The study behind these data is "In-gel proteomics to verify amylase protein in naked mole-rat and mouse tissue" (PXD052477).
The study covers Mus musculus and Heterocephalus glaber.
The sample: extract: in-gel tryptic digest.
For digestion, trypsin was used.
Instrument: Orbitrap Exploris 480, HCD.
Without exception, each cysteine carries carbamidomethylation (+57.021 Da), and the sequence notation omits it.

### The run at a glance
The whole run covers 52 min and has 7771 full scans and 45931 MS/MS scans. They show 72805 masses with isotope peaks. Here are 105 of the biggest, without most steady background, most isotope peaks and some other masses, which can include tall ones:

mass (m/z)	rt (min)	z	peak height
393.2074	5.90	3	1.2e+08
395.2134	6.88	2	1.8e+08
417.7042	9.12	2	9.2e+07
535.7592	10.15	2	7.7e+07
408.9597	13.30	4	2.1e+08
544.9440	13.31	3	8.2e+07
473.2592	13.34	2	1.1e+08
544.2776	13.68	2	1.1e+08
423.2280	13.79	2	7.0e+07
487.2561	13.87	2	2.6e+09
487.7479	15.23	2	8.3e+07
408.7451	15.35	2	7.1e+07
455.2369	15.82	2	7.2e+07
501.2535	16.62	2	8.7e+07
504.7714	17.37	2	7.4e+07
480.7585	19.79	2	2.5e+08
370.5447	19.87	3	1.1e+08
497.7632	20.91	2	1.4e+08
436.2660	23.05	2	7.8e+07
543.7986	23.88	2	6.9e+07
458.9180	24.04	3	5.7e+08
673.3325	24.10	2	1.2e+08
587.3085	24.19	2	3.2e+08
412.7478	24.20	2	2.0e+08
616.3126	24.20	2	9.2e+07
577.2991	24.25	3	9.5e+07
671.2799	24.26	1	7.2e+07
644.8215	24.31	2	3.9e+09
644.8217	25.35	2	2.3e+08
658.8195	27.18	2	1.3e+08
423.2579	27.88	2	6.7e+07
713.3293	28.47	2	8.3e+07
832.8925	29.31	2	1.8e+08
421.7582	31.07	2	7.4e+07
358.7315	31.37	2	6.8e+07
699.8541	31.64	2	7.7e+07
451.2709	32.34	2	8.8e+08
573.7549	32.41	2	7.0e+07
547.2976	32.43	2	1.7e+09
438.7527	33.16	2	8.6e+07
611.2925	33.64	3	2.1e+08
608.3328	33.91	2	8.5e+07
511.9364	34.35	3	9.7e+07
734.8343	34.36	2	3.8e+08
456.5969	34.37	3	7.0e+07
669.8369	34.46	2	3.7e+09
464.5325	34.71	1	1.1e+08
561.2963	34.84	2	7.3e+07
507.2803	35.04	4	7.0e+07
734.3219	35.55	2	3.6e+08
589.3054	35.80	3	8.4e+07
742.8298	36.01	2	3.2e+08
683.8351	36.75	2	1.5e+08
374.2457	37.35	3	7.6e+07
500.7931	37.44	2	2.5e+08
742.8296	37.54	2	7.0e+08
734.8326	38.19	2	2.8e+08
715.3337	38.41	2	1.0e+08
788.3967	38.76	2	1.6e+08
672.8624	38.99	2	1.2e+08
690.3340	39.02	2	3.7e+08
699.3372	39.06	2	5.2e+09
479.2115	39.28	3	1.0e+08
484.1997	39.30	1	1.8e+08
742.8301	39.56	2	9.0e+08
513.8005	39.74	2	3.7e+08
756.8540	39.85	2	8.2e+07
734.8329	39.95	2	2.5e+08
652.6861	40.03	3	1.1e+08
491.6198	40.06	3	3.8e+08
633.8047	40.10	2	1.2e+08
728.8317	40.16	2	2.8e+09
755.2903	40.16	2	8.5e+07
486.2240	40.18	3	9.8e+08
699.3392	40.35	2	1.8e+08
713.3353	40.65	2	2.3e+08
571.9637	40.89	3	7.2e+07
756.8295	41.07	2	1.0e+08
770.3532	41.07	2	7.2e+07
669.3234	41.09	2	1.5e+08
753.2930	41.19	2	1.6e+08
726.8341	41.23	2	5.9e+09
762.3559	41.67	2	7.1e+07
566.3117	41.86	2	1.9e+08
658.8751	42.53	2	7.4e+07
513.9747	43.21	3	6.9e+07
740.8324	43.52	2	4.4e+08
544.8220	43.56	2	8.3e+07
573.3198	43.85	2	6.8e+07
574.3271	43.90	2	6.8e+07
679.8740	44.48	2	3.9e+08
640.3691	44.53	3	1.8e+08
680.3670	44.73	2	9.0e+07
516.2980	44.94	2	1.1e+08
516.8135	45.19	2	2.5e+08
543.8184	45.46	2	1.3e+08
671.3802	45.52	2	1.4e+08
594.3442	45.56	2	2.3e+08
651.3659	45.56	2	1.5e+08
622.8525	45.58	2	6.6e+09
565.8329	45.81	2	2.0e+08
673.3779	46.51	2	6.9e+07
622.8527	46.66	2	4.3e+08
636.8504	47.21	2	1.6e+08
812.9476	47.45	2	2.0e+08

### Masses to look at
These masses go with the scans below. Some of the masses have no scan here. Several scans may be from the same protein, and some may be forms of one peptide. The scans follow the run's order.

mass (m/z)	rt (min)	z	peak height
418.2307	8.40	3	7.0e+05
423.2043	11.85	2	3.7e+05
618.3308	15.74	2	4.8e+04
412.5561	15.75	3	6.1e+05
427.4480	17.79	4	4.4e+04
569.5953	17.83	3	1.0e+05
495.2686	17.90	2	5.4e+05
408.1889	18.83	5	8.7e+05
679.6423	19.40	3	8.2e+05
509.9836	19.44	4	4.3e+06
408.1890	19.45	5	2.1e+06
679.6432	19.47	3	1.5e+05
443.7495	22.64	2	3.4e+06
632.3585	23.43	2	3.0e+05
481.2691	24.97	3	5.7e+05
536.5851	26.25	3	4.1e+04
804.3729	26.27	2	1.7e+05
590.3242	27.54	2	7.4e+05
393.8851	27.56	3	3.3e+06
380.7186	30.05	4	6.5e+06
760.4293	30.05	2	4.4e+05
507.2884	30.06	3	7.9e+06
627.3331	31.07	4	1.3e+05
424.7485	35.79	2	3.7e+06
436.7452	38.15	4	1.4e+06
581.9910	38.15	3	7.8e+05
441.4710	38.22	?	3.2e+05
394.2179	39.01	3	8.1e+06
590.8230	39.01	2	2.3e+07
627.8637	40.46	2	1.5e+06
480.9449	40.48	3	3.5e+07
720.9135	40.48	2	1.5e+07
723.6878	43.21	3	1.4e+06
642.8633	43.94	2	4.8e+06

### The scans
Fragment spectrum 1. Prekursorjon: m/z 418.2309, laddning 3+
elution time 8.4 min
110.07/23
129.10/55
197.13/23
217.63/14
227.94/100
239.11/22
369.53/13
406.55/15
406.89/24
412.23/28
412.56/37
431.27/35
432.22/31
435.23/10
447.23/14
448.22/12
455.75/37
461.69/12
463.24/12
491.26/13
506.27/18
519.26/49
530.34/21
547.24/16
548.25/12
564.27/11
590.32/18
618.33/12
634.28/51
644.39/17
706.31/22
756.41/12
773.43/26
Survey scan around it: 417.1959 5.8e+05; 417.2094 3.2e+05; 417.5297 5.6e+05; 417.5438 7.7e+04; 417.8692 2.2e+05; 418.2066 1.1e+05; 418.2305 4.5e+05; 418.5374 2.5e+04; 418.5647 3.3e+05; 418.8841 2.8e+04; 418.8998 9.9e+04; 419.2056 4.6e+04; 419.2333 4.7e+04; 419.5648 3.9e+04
Ion assignments: 431.27 y3, 530.34 y4, 644.39 y5, 773.43 y6, 455.75 y7^2, 506.27 y8^2, 129.10 y1-H2O, 447.23 y7-NH3^2, 463.24 b4-NH3, 706.31 b6-NH3, 412.23 precursor-H2O^3, 412.56 precursor-NH3^3, 110.07 immonium H
Matches:
1) QLTHENVQRK (0.99)
Protein: Splicing factor 3A subunit 3 (Sf3a3, Q9D554, Mus musculus)

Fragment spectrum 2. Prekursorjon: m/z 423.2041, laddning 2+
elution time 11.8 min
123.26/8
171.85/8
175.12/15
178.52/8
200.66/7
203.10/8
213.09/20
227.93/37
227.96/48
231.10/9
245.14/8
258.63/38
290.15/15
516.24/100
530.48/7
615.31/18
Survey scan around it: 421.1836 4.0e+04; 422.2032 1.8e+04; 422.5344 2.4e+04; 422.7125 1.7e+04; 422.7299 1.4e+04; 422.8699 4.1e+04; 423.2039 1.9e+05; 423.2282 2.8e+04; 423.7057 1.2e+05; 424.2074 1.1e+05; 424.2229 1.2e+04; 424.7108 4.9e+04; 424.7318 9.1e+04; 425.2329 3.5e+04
Ion assignments: 175.12 y1, 290.15 y2, 516.24 y4, 258.63 y4^2, 615.31 y5, 231.10 b2, 213.09 b2-H2O, 203.10 a2
Matches:
1) ETVPEDR (0.75)
Protein: Alpha-1-antichymotrypsin (Serpina3, A0AAX6NUB9, Heterocephalus glaber), if the peptide is right

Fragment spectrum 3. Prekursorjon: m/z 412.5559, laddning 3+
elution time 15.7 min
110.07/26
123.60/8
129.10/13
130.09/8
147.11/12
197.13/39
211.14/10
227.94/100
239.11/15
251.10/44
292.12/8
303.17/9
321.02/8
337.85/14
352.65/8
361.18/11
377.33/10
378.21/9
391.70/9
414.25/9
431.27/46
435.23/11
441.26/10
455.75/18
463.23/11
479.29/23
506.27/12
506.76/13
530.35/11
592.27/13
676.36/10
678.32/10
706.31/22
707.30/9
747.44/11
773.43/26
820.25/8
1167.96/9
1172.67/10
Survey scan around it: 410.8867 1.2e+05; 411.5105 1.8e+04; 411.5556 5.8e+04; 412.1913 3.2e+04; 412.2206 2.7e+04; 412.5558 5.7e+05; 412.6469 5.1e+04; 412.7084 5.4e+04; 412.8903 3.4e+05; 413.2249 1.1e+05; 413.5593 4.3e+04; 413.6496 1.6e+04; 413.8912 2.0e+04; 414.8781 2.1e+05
Relative to scan 1, the neutral mass is about 17.02 Da lighter. Recurring here: that scan's y3, y4, y6, y7^2 and y8^2.
Ion assignments: 147.11 y1, 431.27 y3, 530.35 y4, 773.43 y6, 455.75 y7^2, 506.27 y8^2, 337.85 y8^3, 463.23 b4, 592.27 b5, 706.31 b6, 129.10 y1-H2O, 130.09 y1-NH3, 414.25 y3-NH3, 197.13 a2, 435.23 a4, 239.11 internal-TH, 110.07 immonium H
Matches:
1) [Gln->pyro-Glu]-QLTHENVQRK (0.99)
Protein: Splicing factor 3A subunit 3 (Sf3a3, Q9D554, Mus musculus)

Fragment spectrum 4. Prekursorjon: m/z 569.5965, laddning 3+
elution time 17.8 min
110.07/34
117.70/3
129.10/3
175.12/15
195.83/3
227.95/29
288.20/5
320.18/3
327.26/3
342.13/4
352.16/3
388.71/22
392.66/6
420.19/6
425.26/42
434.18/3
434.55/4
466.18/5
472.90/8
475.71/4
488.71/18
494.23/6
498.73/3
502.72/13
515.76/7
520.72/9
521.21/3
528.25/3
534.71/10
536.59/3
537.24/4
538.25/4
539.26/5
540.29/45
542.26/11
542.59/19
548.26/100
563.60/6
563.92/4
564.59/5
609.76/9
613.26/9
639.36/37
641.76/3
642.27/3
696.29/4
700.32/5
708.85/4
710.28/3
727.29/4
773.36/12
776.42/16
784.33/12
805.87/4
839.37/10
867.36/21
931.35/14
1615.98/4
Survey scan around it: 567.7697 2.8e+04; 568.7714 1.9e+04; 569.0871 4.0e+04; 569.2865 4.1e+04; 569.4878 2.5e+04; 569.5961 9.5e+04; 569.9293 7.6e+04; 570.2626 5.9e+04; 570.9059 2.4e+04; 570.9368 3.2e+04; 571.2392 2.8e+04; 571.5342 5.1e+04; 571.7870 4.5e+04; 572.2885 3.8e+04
Ion assignments: 175.12 y1, 288.20 y2, 425.26 y3, 540.29 y4, 639.36 y5, 320.18 y5^2, 776.42 y6, 388.71 y6^2, 537.24 y13^3, 342.13 b3, 613.26 b5, 727.29 b6, 784.33 b7, 392.66 b7^2, 931.35 b8, 466.18 b8^2, 534.71 b9^2, 641.76 b11^2, 710.28 b12^2, 539.26 y9-NH3^2, 867.36 b8-CH4SO, 548.26 precursor-CH4SO^3, 563.60 precursor-H2O^3, 563.92 precursor-NH3^3, 352.16 internal-HVD, 110.07 immonium H
Matches:
1) PEDRDNGM[Oxidation]HVDHLR (0.99)
Protein: Alpha-1-antichymotrypsin (Serpina3, A0AAX6NUB9, Heterocephalus glaber)

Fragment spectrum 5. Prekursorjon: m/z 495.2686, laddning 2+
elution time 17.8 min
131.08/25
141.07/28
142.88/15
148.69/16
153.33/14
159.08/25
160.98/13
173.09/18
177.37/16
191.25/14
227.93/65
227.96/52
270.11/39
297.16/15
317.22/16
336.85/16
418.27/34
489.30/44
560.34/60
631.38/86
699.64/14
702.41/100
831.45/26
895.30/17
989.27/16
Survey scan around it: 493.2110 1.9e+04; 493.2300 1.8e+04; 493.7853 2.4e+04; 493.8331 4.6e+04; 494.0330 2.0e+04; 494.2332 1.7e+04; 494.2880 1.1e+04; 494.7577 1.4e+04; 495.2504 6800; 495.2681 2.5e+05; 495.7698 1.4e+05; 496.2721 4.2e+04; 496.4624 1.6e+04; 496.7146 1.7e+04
Ion assignments: 317.22 y3, 418.27 y4, 489.30 y5, 560.34 y6, 631.38 y7, 702.41 y8, 831.45 y9, 159.08 b2, 141.07 b2-H2O, 270.11 b3-H2O, 131.08 a2, 173.09 internal-AT
Matches:
1) GTEAAAATGIK (0.99)
Protein: Alpha-1-antichymotrypsin (Serpina3, A0AAX6NUB9, Heterocephalus glaber)

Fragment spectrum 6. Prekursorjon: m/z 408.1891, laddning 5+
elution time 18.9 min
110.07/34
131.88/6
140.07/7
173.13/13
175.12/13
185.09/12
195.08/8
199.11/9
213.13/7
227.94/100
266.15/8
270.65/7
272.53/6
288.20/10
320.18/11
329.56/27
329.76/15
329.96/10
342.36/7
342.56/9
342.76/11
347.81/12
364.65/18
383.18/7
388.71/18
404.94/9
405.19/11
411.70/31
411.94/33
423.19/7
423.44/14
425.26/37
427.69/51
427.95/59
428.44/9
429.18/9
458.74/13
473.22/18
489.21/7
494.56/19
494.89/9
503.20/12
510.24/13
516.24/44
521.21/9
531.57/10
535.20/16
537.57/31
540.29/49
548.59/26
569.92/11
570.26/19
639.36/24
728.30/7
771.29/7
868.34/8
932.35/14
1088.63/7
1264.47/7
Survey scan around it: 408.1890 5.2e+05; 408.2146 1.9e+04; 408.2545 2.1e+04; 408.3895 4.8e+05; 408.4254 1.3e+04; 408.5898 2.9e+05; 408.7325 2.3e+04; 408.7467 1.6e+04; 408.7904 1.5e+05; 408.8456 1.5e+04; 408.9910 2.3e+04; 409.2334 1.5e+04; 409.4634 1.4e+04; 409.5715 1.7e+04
Against scan 4, the neutral mass is about 330.14 Da heavier. Shared peaks include that scan's y1, y2, y3, y4, y5, y5^2 and y6^2.
Ion assignments: 175.12 y1, 288.20 y2, 425.26 y3, 213.13 y3^2, 540.29 y4, 270.65 y4^2, 639.36 y5, 320.18 y5^2, 388.71 y6^2, 494.56 y12^3, 537.57 y13^3, 569.92 y14^3, 342.36 y14^5, 405.19 b7-H2O^2, 110.07 immonium H, 570.26 y14^3+i
Matches:
1) ETVPEDRDN[Deamidated]GM[Oxidation]HVDHLR (0.80)
Protein: Alpha-1-antichymotrypsin (Serpina3, A0AAX6NUB9, Heterocephalus glaber), if the peptide is right

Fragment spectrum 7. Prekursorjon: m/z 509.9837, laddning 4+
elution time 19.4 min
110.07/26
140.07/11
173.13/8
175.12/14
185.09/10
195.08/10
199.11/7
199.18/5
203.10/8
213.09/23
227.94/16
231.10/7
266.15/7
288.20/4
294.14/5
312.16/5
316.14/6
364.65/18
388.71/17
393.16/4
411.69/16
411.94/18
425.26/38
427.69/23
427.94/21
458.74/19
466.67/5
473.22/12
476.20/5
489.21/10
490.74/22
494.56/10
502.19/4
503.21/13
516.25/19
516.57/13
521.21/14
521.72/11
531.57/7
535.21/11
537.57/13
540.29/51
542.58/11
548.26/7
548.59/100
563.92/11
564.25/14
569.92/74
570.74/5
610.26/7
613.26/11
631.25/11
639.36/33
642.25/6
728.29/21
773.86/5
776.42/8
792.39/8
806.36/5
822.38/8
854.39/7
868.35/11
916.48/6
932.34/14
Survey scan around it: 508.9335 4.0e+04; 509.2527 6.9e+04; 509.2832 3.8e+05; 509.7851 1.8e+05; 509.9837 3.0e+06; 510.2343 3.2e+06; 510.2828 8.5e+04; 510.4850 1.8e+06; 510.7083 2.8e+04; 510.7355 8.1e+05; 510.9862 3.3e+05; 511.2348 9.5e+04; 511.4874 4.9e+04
Relative to scan 4, this peptide measures about 330.14 Da heavier. Recurring here: scan 4's y1, y2, y3, y4, y5, y6 and y6^2.
Ion assignments: 175.12 y1, 288.20 y2, 425.26 y3, 540.29 y4, 639.36 y5, 776.42 y6, 388.71 y6^2, 490.74 y8^2, 548.26 y9^2, 494.56 y12^3, 537.57 y13^3, 854.39 y14^2, 569.92 y14^3, 427.69 y14^4, 231.10 b2, 916.48 y8-CH4SO, 458.74 y8-CH4SO^2, 822.38 y14-CH4SO^2, 213.09 b2-H2O, 312.16 b3-H2O, 203.10 a2, 502.19 internal-DRDN[Deamidated], 613.26 internal-PEDRD, 728.29 internal-PEDRDN[Deamidated], 110.07 immonium H, 427.94 y14^4+i
Matches:
1) ETVPEDRDN[Deamidated]GM[Oxidation]HVDHLR (0.98)
Protein: Alpha-1-antichymotrypsin (Serpina3, A0AAX6NUB9, Heterocephalus glaber)

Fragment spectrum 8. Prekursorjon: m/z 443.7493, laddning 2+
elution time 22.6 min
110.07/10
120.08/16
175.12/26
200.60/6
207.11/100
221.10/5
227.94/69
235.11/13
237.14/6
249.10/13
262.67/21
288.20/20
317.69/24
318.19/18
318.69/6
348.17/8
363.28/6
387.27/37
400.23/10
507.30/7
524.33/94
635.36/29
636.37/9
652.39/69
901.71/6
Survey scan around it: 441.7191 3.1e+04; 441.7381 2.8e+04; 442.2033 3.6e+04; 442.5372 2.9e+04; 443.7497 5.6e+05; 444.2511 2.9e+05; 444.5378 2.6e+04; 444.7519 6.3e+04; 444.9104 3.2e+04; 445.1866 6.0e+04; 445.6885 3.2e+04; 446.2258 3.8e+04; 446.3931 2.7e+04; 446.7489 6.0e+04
Ion assignments: 175.12 y1, 288.20 y2, 387.27 y3, 524.33 y4, 262.67 y4^2, 652.39 y5, 400.23 y6^2, 235.11 b2, 507.30 y4-NH3, 635.36 y5-NH3, 318.19 y5-NH3^2, 207.11 a2, 237.14 internal-HV, 110.07 immonium H, 120.08 immonium F
Matches:
1) SFQHVLR (0.99)
Protein: Alpha-1-antichymotrypsin (Serpina3, A0AAX6NUB9, Heterocephalus glaber)

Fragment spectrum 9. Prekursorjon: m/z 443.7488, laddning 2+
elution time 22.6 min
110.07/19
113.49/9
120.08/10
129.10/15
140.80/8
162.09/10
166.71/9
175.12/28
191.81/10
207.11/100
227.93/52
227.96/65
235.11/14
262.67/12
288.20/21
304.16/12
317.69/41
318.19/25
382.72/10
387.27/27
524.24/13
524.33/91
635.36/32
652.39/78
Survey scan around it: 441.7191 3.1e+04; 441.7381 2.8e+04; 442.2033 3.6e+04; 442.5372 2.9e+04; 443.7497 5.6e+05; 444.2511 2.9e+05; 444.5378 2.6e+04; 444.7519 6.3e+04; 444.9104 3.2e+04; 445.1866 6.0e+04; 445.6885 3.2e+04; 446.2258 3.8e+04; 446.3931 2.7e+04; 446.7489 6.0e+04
Same precursor as scan 8 and at about the same time. Shared peaks include scan 8's b2, y1, y2, y3, y4, y4^2 and y5.
Ion assignments: 175.12 y1, 288.20 y2, 387.27 y3, 524.33 y4, 262.67 y4^2, 652.39 y5, 235.11 b2, 635.36 y5-NH3, 318.19 y5-NH3^2, 207.11 a2, 110.07 immonium H, 120.08 immonium F
Matches:
1) SFQHVLR (0.99)
Protein: Alpha-1-antichymotrypsin (Serpina3, A0AAX6NUB9, Heterocephalus glaber)

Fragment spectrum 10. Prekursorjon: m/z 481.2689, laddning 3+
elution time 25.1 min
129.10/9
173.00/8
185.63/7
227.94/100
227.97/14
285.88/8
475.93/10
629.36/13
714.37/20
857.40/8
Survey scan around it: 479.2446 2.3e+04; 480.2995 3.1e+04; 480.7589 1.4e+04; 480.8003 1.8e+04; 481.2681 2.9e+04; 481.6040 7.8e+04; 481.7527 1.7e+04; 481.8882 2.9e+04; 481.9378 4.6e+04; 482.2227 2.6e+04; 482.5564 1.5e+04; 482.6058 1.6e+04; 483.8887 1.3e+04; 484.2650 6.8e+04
Ion assignments: 629.36 y5, 714.37 b6, 129.10 y1-H2O
Matches:
1) KLELDDVPEKQK (0.60)
Protein: Melanocortin receptor 5 (Rnmt, A0AAX6TJA2, Heterocephalus glaber), if the peptide is right

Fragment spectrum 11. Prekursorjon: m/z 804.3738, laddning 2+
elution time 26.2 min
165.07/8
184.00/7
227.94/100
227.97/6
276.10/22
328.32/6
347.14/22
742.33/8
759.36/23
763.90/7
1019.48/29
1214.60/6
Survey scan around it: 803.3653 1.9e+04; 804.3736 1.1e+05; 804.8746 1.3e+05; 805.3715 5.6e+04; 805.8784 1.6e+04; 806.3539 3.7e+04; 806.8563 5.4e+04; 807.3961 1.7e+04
Ion assignments: 759.36 y7, 1019.48 y9, 276.10 b2, 347.14 b3, 742.33 y7-NH3
Matches:
1) M[Oxidation]QALEPYPANENSK (0.90)
Protein: Melanocortin receptor 5 (Rnmt, A0AAX6TJA2, Heterocephalus glaber)

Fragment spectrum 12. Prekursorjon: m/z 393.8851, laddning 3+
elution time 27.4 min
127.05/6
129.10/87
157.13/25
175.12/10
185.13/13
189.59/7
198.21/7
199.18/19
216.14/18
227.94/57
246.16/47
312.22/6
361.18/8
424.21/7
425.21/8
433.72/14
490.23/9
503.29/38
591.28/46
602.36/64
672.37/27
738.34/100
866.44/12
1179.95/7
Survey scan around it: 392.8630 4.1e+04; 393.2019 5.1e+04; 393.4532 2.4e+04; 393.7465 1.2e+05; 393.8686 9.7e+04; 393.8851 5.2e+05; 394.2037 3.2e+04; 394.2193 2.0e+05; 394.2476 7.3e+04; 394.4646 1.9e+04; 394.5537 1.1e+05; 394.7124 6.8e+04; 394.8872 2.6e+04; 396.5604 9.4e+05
Ion assignments: 175.12 y1, 246.16 y2, 361.18 y3, 490.23 y4, 591.28 y5, 738.34 y6, 866.44 y7, 433.72 y7^2, 425.21 y7-NH3^2, 199.18 a2, 216.14 internal-SK
Matches:
1) LLSKFTEDAR (0.99)
Protein: Alpha-1-antichymotrypsin (Serpina3, A0AAX6NUB9, Heterocephalus glaber)

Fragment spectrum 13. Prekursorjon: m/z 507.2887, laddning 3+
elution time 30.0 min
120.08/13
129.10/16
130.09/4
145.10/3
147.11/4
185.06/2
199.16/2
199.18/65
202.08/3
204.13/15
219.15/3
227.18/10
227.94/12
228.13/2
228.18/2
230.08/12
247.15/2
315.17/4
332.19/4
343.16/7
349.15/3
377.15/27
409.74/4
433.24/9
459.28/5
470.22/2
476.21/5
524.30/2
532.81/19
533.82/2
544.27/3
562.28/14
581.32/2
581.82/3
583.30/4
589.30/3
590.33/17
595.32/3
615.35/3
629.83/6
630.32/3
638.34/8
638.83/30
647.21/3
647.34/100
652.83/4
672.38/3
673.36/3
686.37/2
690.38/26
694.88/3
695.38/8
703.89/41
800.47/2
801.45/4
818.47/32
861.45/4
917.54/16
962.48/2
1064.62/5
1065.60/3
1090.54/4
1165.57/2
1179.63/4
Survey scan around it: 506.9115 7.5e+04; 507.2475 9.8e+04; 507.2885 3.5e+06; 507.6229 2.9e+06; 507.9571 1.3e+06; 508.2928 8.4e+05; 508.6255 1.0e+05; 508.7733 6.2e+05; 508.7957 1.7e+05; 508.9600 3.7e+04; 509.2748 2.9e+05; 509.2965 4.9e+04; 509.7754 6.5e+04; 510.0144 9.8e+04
Ion assignments: 147.11 y1, 204.13 y2, 332.19 y3, 433.24 y4, 562.28 y5, 690.38 y6, 818.47 y7, 409.74 y7^2, 917.54 y8, 459.28 y8^2, 1064.62 y9, 532.81 y9^2, 1179.63 y10, 590.33 y10^2, 647.34 y11^2, 703.89 y12^2, 227.18 b2, 129.10 y1-H2O, 130.09 y1-NH3, 315.17 y3-NH3, 544.27 y5-H2O, 672.38 y6-H2O, 800.47 y7-H2O, 801.45 y7-NH3, 524.30 y9-NH3^2, 581.32 y10-H2O^2, 638.34 y11-H2O^2, 638.83 y11-NH3^2, 694.88 y12-H2O^2, 695.38 y12-NH3^2, 199.18 a2, 202.08 internal-ND-CO, 219.15 internal-FV-CO, 228.13 internal-IN, 230.08 internal-ND, 247.15 internal-FV, 343.16 internal-IND, 377.15 internal-NDF, 476.21 internal-NDFV, 120.08 immonium F, 581.82 y10-H2O^2+i
Matches:
1) LINDFVKKETQGK (0.99)
Protein: Alpha-1-antichymotrypsin (Serpina3, A0AAX6NUB9, Heterocephalus glaber)

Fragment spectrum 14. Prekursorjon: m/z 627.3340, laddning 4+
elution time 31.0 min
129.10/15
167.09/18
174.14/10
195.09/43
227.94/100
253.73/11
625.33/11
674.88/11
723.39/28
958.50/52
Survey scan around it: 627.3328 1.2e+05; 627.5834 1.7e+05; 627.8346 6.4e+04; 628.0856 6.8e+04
Ion assignments: 958.50 y8, 625.33 y10^2, 674.88 y11^2, 723.39 y12^2, 195.09 b2, 167.09 a2
Matches:
1) GHPALEDKNVPVYKPQTLDTQR (0.60)
Protein: Choline dehydrogenase, mitochondrial (Chdh, Q8BJ64, Mus musculus), if the peptide is right

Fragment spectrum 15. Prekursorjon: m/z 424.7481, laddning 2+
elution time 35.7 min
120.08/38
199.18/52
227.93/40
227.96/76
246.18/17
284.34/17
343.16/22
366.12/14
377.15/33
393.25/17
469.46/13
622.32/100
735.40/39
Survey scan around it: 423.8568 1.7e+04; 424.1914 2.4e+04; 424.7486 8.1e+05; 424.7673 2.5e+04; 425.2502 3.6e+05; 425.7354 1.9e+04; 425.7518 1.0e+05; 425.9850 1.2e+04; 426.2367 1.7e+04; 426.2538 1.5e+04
Ion assignments: 246.18 y2, 393.25 y3, 622.32 y5, 735.40 y6, 199.18 a2, 343.16 internal-IND, 377.15 internal-NDF, 120.08 immonium F
Matches:
1) LINDFVK (0.85)
Protein: Alpha-1-antichymotrypsin (Serpina3, A0AAX6NUB9, Heterocephalus glaber)

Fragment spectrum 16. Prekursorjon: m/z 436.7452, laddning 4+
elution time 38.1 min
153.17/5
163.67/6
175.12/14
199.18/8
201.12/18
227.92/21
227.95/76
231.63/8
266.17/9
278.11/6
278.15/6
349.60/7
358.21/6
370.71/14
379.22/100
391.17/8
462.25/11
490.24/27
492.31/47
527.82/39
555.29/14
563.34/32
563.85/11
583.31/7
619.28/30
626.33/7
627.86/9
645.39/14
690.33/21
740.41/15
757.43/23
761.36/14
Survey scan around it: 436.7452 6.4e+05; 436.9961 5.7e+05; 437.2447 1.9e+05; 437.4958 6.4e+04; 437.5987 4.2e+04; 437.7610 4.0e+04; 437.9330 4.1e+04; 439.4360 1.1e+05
Ion assignments: 175.12 y1, 266.17 y4^2, 757.43 y6, 379.22 y6^2, 492.31 y8^2, 527.82 y9^2, 563.34 y10^2, 627.86 y11^2, 391.17 b3, 490.24 b4, 619.28 b5, 690.33 b6, 761.36 b7, 740.41 y6-NH3, 370.71 y6-NH3^2, 555.29 b5-CH4SO, 626.33 b6-CH4SO, 462.25 a4, 201.12 internal-SL
Matches:
1) M[Oxidation]RSVEAALLPESLRR (0.99)
Protein: Alpha-1-antichymotrypsin (Serpina3, A0AAX6NUB9, Heterocephalus glaber)

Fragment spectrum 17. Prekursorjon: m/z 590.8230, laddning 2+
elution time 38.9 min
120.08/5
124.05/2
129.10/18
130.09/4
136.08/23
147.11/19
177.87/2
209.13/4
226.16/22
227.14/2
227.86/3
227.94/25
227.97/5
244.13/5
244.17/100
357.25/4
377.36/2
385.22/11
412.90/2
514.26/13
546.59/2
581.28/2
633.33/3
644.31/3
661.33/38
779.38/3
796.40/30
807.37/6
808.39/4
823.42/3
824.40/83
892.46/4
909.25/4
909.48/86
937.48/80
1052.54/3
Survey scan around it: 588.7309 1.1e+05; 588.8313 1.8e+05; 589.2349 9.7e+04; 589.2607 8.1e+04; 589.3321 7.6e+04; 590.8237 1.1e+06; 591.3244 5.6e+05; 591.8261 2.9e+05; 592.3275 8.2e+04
Ion assignments: 147.11 y1, 244.17 y2, 357.25 y3, 385.22 b3, 514.26 b4, 661.33 b5, 824.40 b6, 937.48 b7, 129.10 y1-H2O, 130.09 y1-NH3, 226.16 y2-H2O, 227.14 y2-NH3, 644.31 b5-NH3, 807.37 b6-NH3, 796.40 a6, 909.48 a7, 120.08 immonium F, 136.08 immonium Y
Matches:
1) RIDEFYLPK (0.99)
Protein: Alpha-1-antichymotrypsin (Serpina3, A0AAX6NUB9, Heterocephalus glaber)

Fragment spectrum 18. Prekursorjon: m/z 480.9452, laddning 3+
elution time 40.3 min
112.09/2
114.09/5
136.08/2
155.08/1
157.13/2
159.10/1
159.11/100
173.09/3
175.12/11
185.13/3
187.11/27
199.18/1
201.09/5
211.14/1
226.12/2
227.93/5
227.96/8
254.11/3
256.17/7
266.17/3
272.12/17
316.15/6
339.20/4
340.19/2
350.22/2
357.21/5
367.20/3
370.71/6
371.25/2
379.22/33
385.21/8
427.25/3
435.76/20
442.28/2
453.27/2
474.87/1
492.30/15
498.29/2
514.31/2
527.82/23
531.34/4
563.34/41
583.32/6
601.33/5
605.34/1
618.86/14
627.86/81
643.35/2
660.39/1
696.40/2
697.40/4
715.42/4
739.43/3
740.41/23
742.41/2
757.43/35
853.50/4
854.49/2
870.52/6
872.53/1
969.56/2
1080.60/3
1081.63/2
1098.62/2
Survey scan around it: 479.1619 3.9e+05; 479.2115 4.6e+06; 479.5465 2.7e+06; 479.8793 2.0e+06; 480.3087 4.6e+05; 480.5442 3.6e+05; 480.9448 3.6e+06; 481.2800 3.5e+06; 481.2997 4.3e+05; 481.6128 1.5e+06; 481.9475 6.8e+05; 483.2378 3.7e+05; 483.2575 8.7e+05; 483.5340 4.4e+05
Relative to scan 16, this peptide measures about 303.14 Da lighter. The peaks in common include scan 16's y1, y4^2, y6, y6^2, y8^2, y9^2, y10^2 and y11^2. Moved by the same mass: scan 16's b4 to 187.11 (b2 here), b5 to 316.15 (b3 here).
Ion assignments: 175.12 y1, 531.34 y4, 266.17 y4^2, 757.43 y6, 379.22 y6^2, 870.52 y7, 435.76 y7^2, 492.30 y8^2, 527.82 y9^2, 563.34 y10^2, 627.86 y11^2, 187.11 b2, 316.15 b3, 514.31 y4-NH3, 643.35 y5-NH3, 739.43 y6-H2O, 740.41 y6-NH3, 370.71 y6-NH3^2, 853.50 y7-NH3, 427.25 y7-NH3^2, 618.86 y11-H2O^2, 159.11 a2, 157.13 internal-AL-CO, 173.09 internal-EA-CO, 185.13 internal-AL, 201.09 internal-EA, 211.14 internal-LP, 254.11 internal-EAA-H2O, 256.17 internal-AAL, 272.12 internal-EAA, 385.21 internal-EAAL, 453.27 internal-LLPE, 583.32 internal-PESLR, 112.09 immonium R-NH3
Matches:
1) SVEAALLPESLRR (0.99)
Protein: Alpha-1-antichymotrypsin (Serpina3, A0AAX6NUB9, Heterocephalus glaber)

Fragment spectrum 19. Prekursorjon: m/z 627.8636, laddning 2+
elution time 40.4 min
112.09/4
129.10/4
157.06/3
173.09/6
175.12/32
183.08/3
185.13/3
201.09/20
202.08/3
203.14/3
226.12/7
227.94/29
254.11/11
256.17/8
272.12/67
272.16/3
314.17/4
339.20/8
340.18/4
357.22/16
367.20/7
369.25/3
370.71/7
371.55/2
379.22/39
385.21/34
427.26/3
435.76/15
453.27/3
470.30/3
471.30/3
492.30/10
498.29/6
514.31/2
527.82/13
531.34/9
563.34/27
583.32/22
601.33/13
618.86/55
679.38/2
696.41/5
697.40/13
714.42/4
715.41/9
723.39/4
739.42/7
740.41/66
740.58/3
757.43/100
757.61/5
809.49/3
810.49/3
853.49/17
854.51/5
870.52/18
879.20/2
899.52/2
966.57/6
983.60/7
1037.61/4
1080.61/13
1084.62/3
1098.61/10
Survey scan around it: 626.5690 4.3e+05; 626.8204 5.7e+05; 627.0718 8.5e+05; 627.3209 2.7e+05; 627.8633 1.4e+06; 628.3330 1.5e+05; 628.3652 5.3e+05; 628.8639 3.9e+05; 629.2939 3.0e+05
Relative to scan 18, the neutral mass is about 186.10 Da lighter. The two peak together, so the shorter may have broken off the longer in the ion source. Shared peaks include scan 18's y4, y6, y6^2, y7, y7^2, y8^2, y9^2 and y10^2.
Ion assignments: 175.12 y1, 531.34 y4, 757.43 y6, 379.22 y6^2, 870.52 y7, 435.76 y7^2, 983.60 y8, 492.30 y8^2, 527.82 y9^2, 563.34 y10^2, 201.09 b2, 272.12 b3, 385.21 b4, 498.29 b5, 1080.61 b10, 514.31 y4-NH3, 739.42 y6-H2O, 740.41 y6-NH3, 370.71 y6-NH3^2, 853.49 y7-NH3, 966.57 y8-NH3, 1037.61 y9-NH3, 183.08 b2-H2O, 254.11 b3-H2O, 367.20 b4-H2O, 173.09 a2, 357.22 a4, 470.30 a5, 618.86 precursor-H2O^2, 185.13 internal-AL, 256.17 internal-AAL, 340.18 internal-LPE, 369.25 internal-AALL, 453.27 internal-LLPE, 583.32 internal-PESLR, 112.09 immonium R-NH3
Matches:
1) EAALLPESLRR (0.99)
Protein: Alpha-1-antichymotrypsin (Serpina3, A0AAX6NUB9, Heterocephalus glaber)

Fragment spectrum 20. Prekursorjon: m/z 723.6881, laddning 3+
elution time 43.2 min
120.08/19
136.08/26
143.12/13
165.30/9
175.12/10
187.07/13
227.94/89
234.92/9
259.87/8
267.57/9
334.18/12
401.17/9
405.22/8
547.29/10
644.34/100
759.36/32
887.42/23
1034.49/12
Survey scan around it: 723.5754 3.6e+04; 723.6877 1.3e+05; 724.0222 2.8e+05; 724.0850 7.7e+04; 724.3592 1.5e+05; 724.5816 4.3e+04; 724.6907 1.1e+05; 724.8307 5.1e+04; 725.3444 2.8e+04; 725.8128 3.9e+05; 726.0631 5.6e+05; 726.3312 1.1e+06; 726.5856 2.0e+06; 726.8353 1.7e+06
Ion assignments: 175.12 y1, 547.29 y5, 644.34 y6, 759.36 y7, 887.42 y8, 1034.49 y9, 334.18 b3, 405.22 b4, 143.12 a2, 120.08 immonium F, 136.08 immonium Y
Matches:
1) GLYAAETITTNFQDPTAAER (0.90)
Protein: Alpha-1-antichymotrypsin (Serpina3, A0AAX6NUB9, Heterocephalus glaber)

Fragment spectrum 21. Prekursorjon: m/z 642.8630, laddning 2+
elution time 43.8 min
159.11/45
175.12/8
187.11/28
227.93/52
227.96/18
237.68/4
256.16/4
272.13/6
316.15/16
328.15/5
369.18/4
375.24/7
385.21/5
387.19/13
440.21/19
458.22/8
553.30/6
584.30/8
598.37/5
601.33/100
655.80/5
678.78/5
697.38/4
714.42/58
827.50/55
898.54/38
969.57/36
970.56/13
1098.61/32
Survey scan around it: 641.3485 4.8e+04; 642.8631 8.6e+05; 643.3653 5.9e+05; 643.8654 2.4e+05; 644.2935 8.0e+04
Compared with scan 18, this peptide measures about 156.10 Da lighter. Shared peaks include scan 18's b2, b3 and y1. Shifted by that mass: that scan's y4 to 375.24 (y3 here), y6 to 601.33 (y5 here), y7 to 714.42 (y6 here).
Ion assignments: 175.12 y1, 375.24 y3, 601.33 y5, 714.42 y6, 827.50 y7, 898.54 y8, 969.57 y9, 1098.61 y10, 187.11 b2, 316.15 b3, 387.19 b4, 458.22 b5, 584.30 y5-NH3, 369.18 b4-H2O, 440.21 b5-H2O, 553.30 b6-H2O, 159.11 a2, 256.16 internal-AAL, 272.13 internal-EAA
Matches:
1) SVEAALLPESLR (0.99)
Protein: Alpha-1-antichymotrypsin (Serpina3, A0AAX6NUB9, Heterocephalus glaber)

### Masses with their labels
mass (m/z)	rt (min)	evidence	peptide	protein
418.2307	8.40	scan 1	QLTHENVQRK	Sf3a3
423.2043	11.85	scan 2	ETVPEDR (uncertain)	Serpina3, if the peptide is right
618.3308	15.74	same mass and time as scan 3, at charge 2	[Gln->pyro-Glu]-QLTHENVQRK	Sf3a3
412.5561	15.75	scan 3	[Gln->pyro-Glu]-QLTHENVQRK	Sf3a3
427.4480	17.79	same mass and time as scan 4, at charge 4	PEDRDNGM[Oxidation]HVDHLR	Serpina3
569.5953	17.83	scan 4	PEDRDNGM[Oxidation]HVDHLR	Serpina3
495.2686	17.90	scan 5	GTEAAAATGIK	Serpina3
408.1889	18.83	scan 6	ETVPEDRDN[Deamidated]GM[Oxidation]HVDHLR (uncertain)	Serpina3, if the peptide is right
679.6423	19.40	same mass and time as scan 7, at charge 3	ETVPEDRDN[Deamidated]GM[Oxidation]HVDHLR	Serpina3
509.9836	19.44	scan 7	ETVPEDRDN[Deamidated]GM[Oxidation]HVDHLR	Serpina3
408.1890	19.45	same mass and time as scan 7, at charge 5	ETVPEDRDN[Deamidated]GM[Oxidation]HVDHLR	Serpina3
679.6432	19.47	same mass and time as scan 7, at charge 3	ETVPEDRDN[Deamidated]GM[Oxidation]HVDHLR	Serpina3
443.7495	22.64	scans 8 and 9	SFQHVLR	Serpina3
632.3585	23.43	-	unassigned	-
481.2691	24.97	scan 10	KLELDDVPEKQK (uncertain)	Rnmt, if the peptide is right
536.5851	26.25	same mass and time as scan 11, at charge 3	M[Oxidation]QALEPYPANENSK	Rnmt
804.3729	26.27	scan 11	M[Oxidation]QALEPYPANENSK	Rnmt
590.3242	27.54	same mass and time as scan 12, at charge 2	LLSKFTEDAR	Serpina3
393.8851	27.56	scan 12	LLSKFTEDAR	Serpina3
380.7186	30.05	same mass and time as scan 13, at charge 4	LINDFVKKETQGK	Serpina3
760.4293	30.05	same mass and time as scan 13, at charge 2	LINDFVKKETQGK	Serpina3
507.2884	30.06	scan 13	LINDFVKKETQGK	Serpina3
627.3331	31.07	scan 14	GHPALEDKNVPVYKPQTLDTQR (uncertain)	Chdh, if the peptide is right
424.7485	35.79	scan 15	LINDFVK	Serpina3
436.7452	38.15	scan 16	M[Oxidation]RSVEAALLPESLRR	Serpina3
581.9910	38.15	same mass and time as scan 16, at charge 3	M[Oxidation]RSVEAALLPESLRR	Serpina3
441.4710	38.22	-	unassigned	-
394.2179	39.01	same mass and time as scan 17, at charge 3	RIDEFYLPK	Serpina3
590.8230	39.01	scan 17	RIDEFYLPK	Serpina3
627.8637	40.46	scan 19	EAALLPESLRR	Serpina3
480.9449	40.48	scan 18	SVEAALLPESLRR	Serpina3
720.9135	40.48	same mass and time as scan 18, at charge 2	SVEAALLPESLRR	Serpina3
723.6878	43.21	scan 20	GLYAAETITTNFQDPTAAER	Serpina3
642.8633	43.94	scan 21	SVEAALLPESLR	Serpina3

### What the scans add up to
- Scans 4, 5, 7, 8, 9, 12, 13, 15, 16, 17, 18, 19, 20 and 21: 13 peptides of Alpha-1-antichymotrypsin (Serpina3, A0AAX6NUB9, Heterocephalus glaber). These scans cover residues 40-56, 126-132, 157-199, 292-306, 315-323 and 377-387 of its 430 residues. Scans 2 and 6 may belong here too.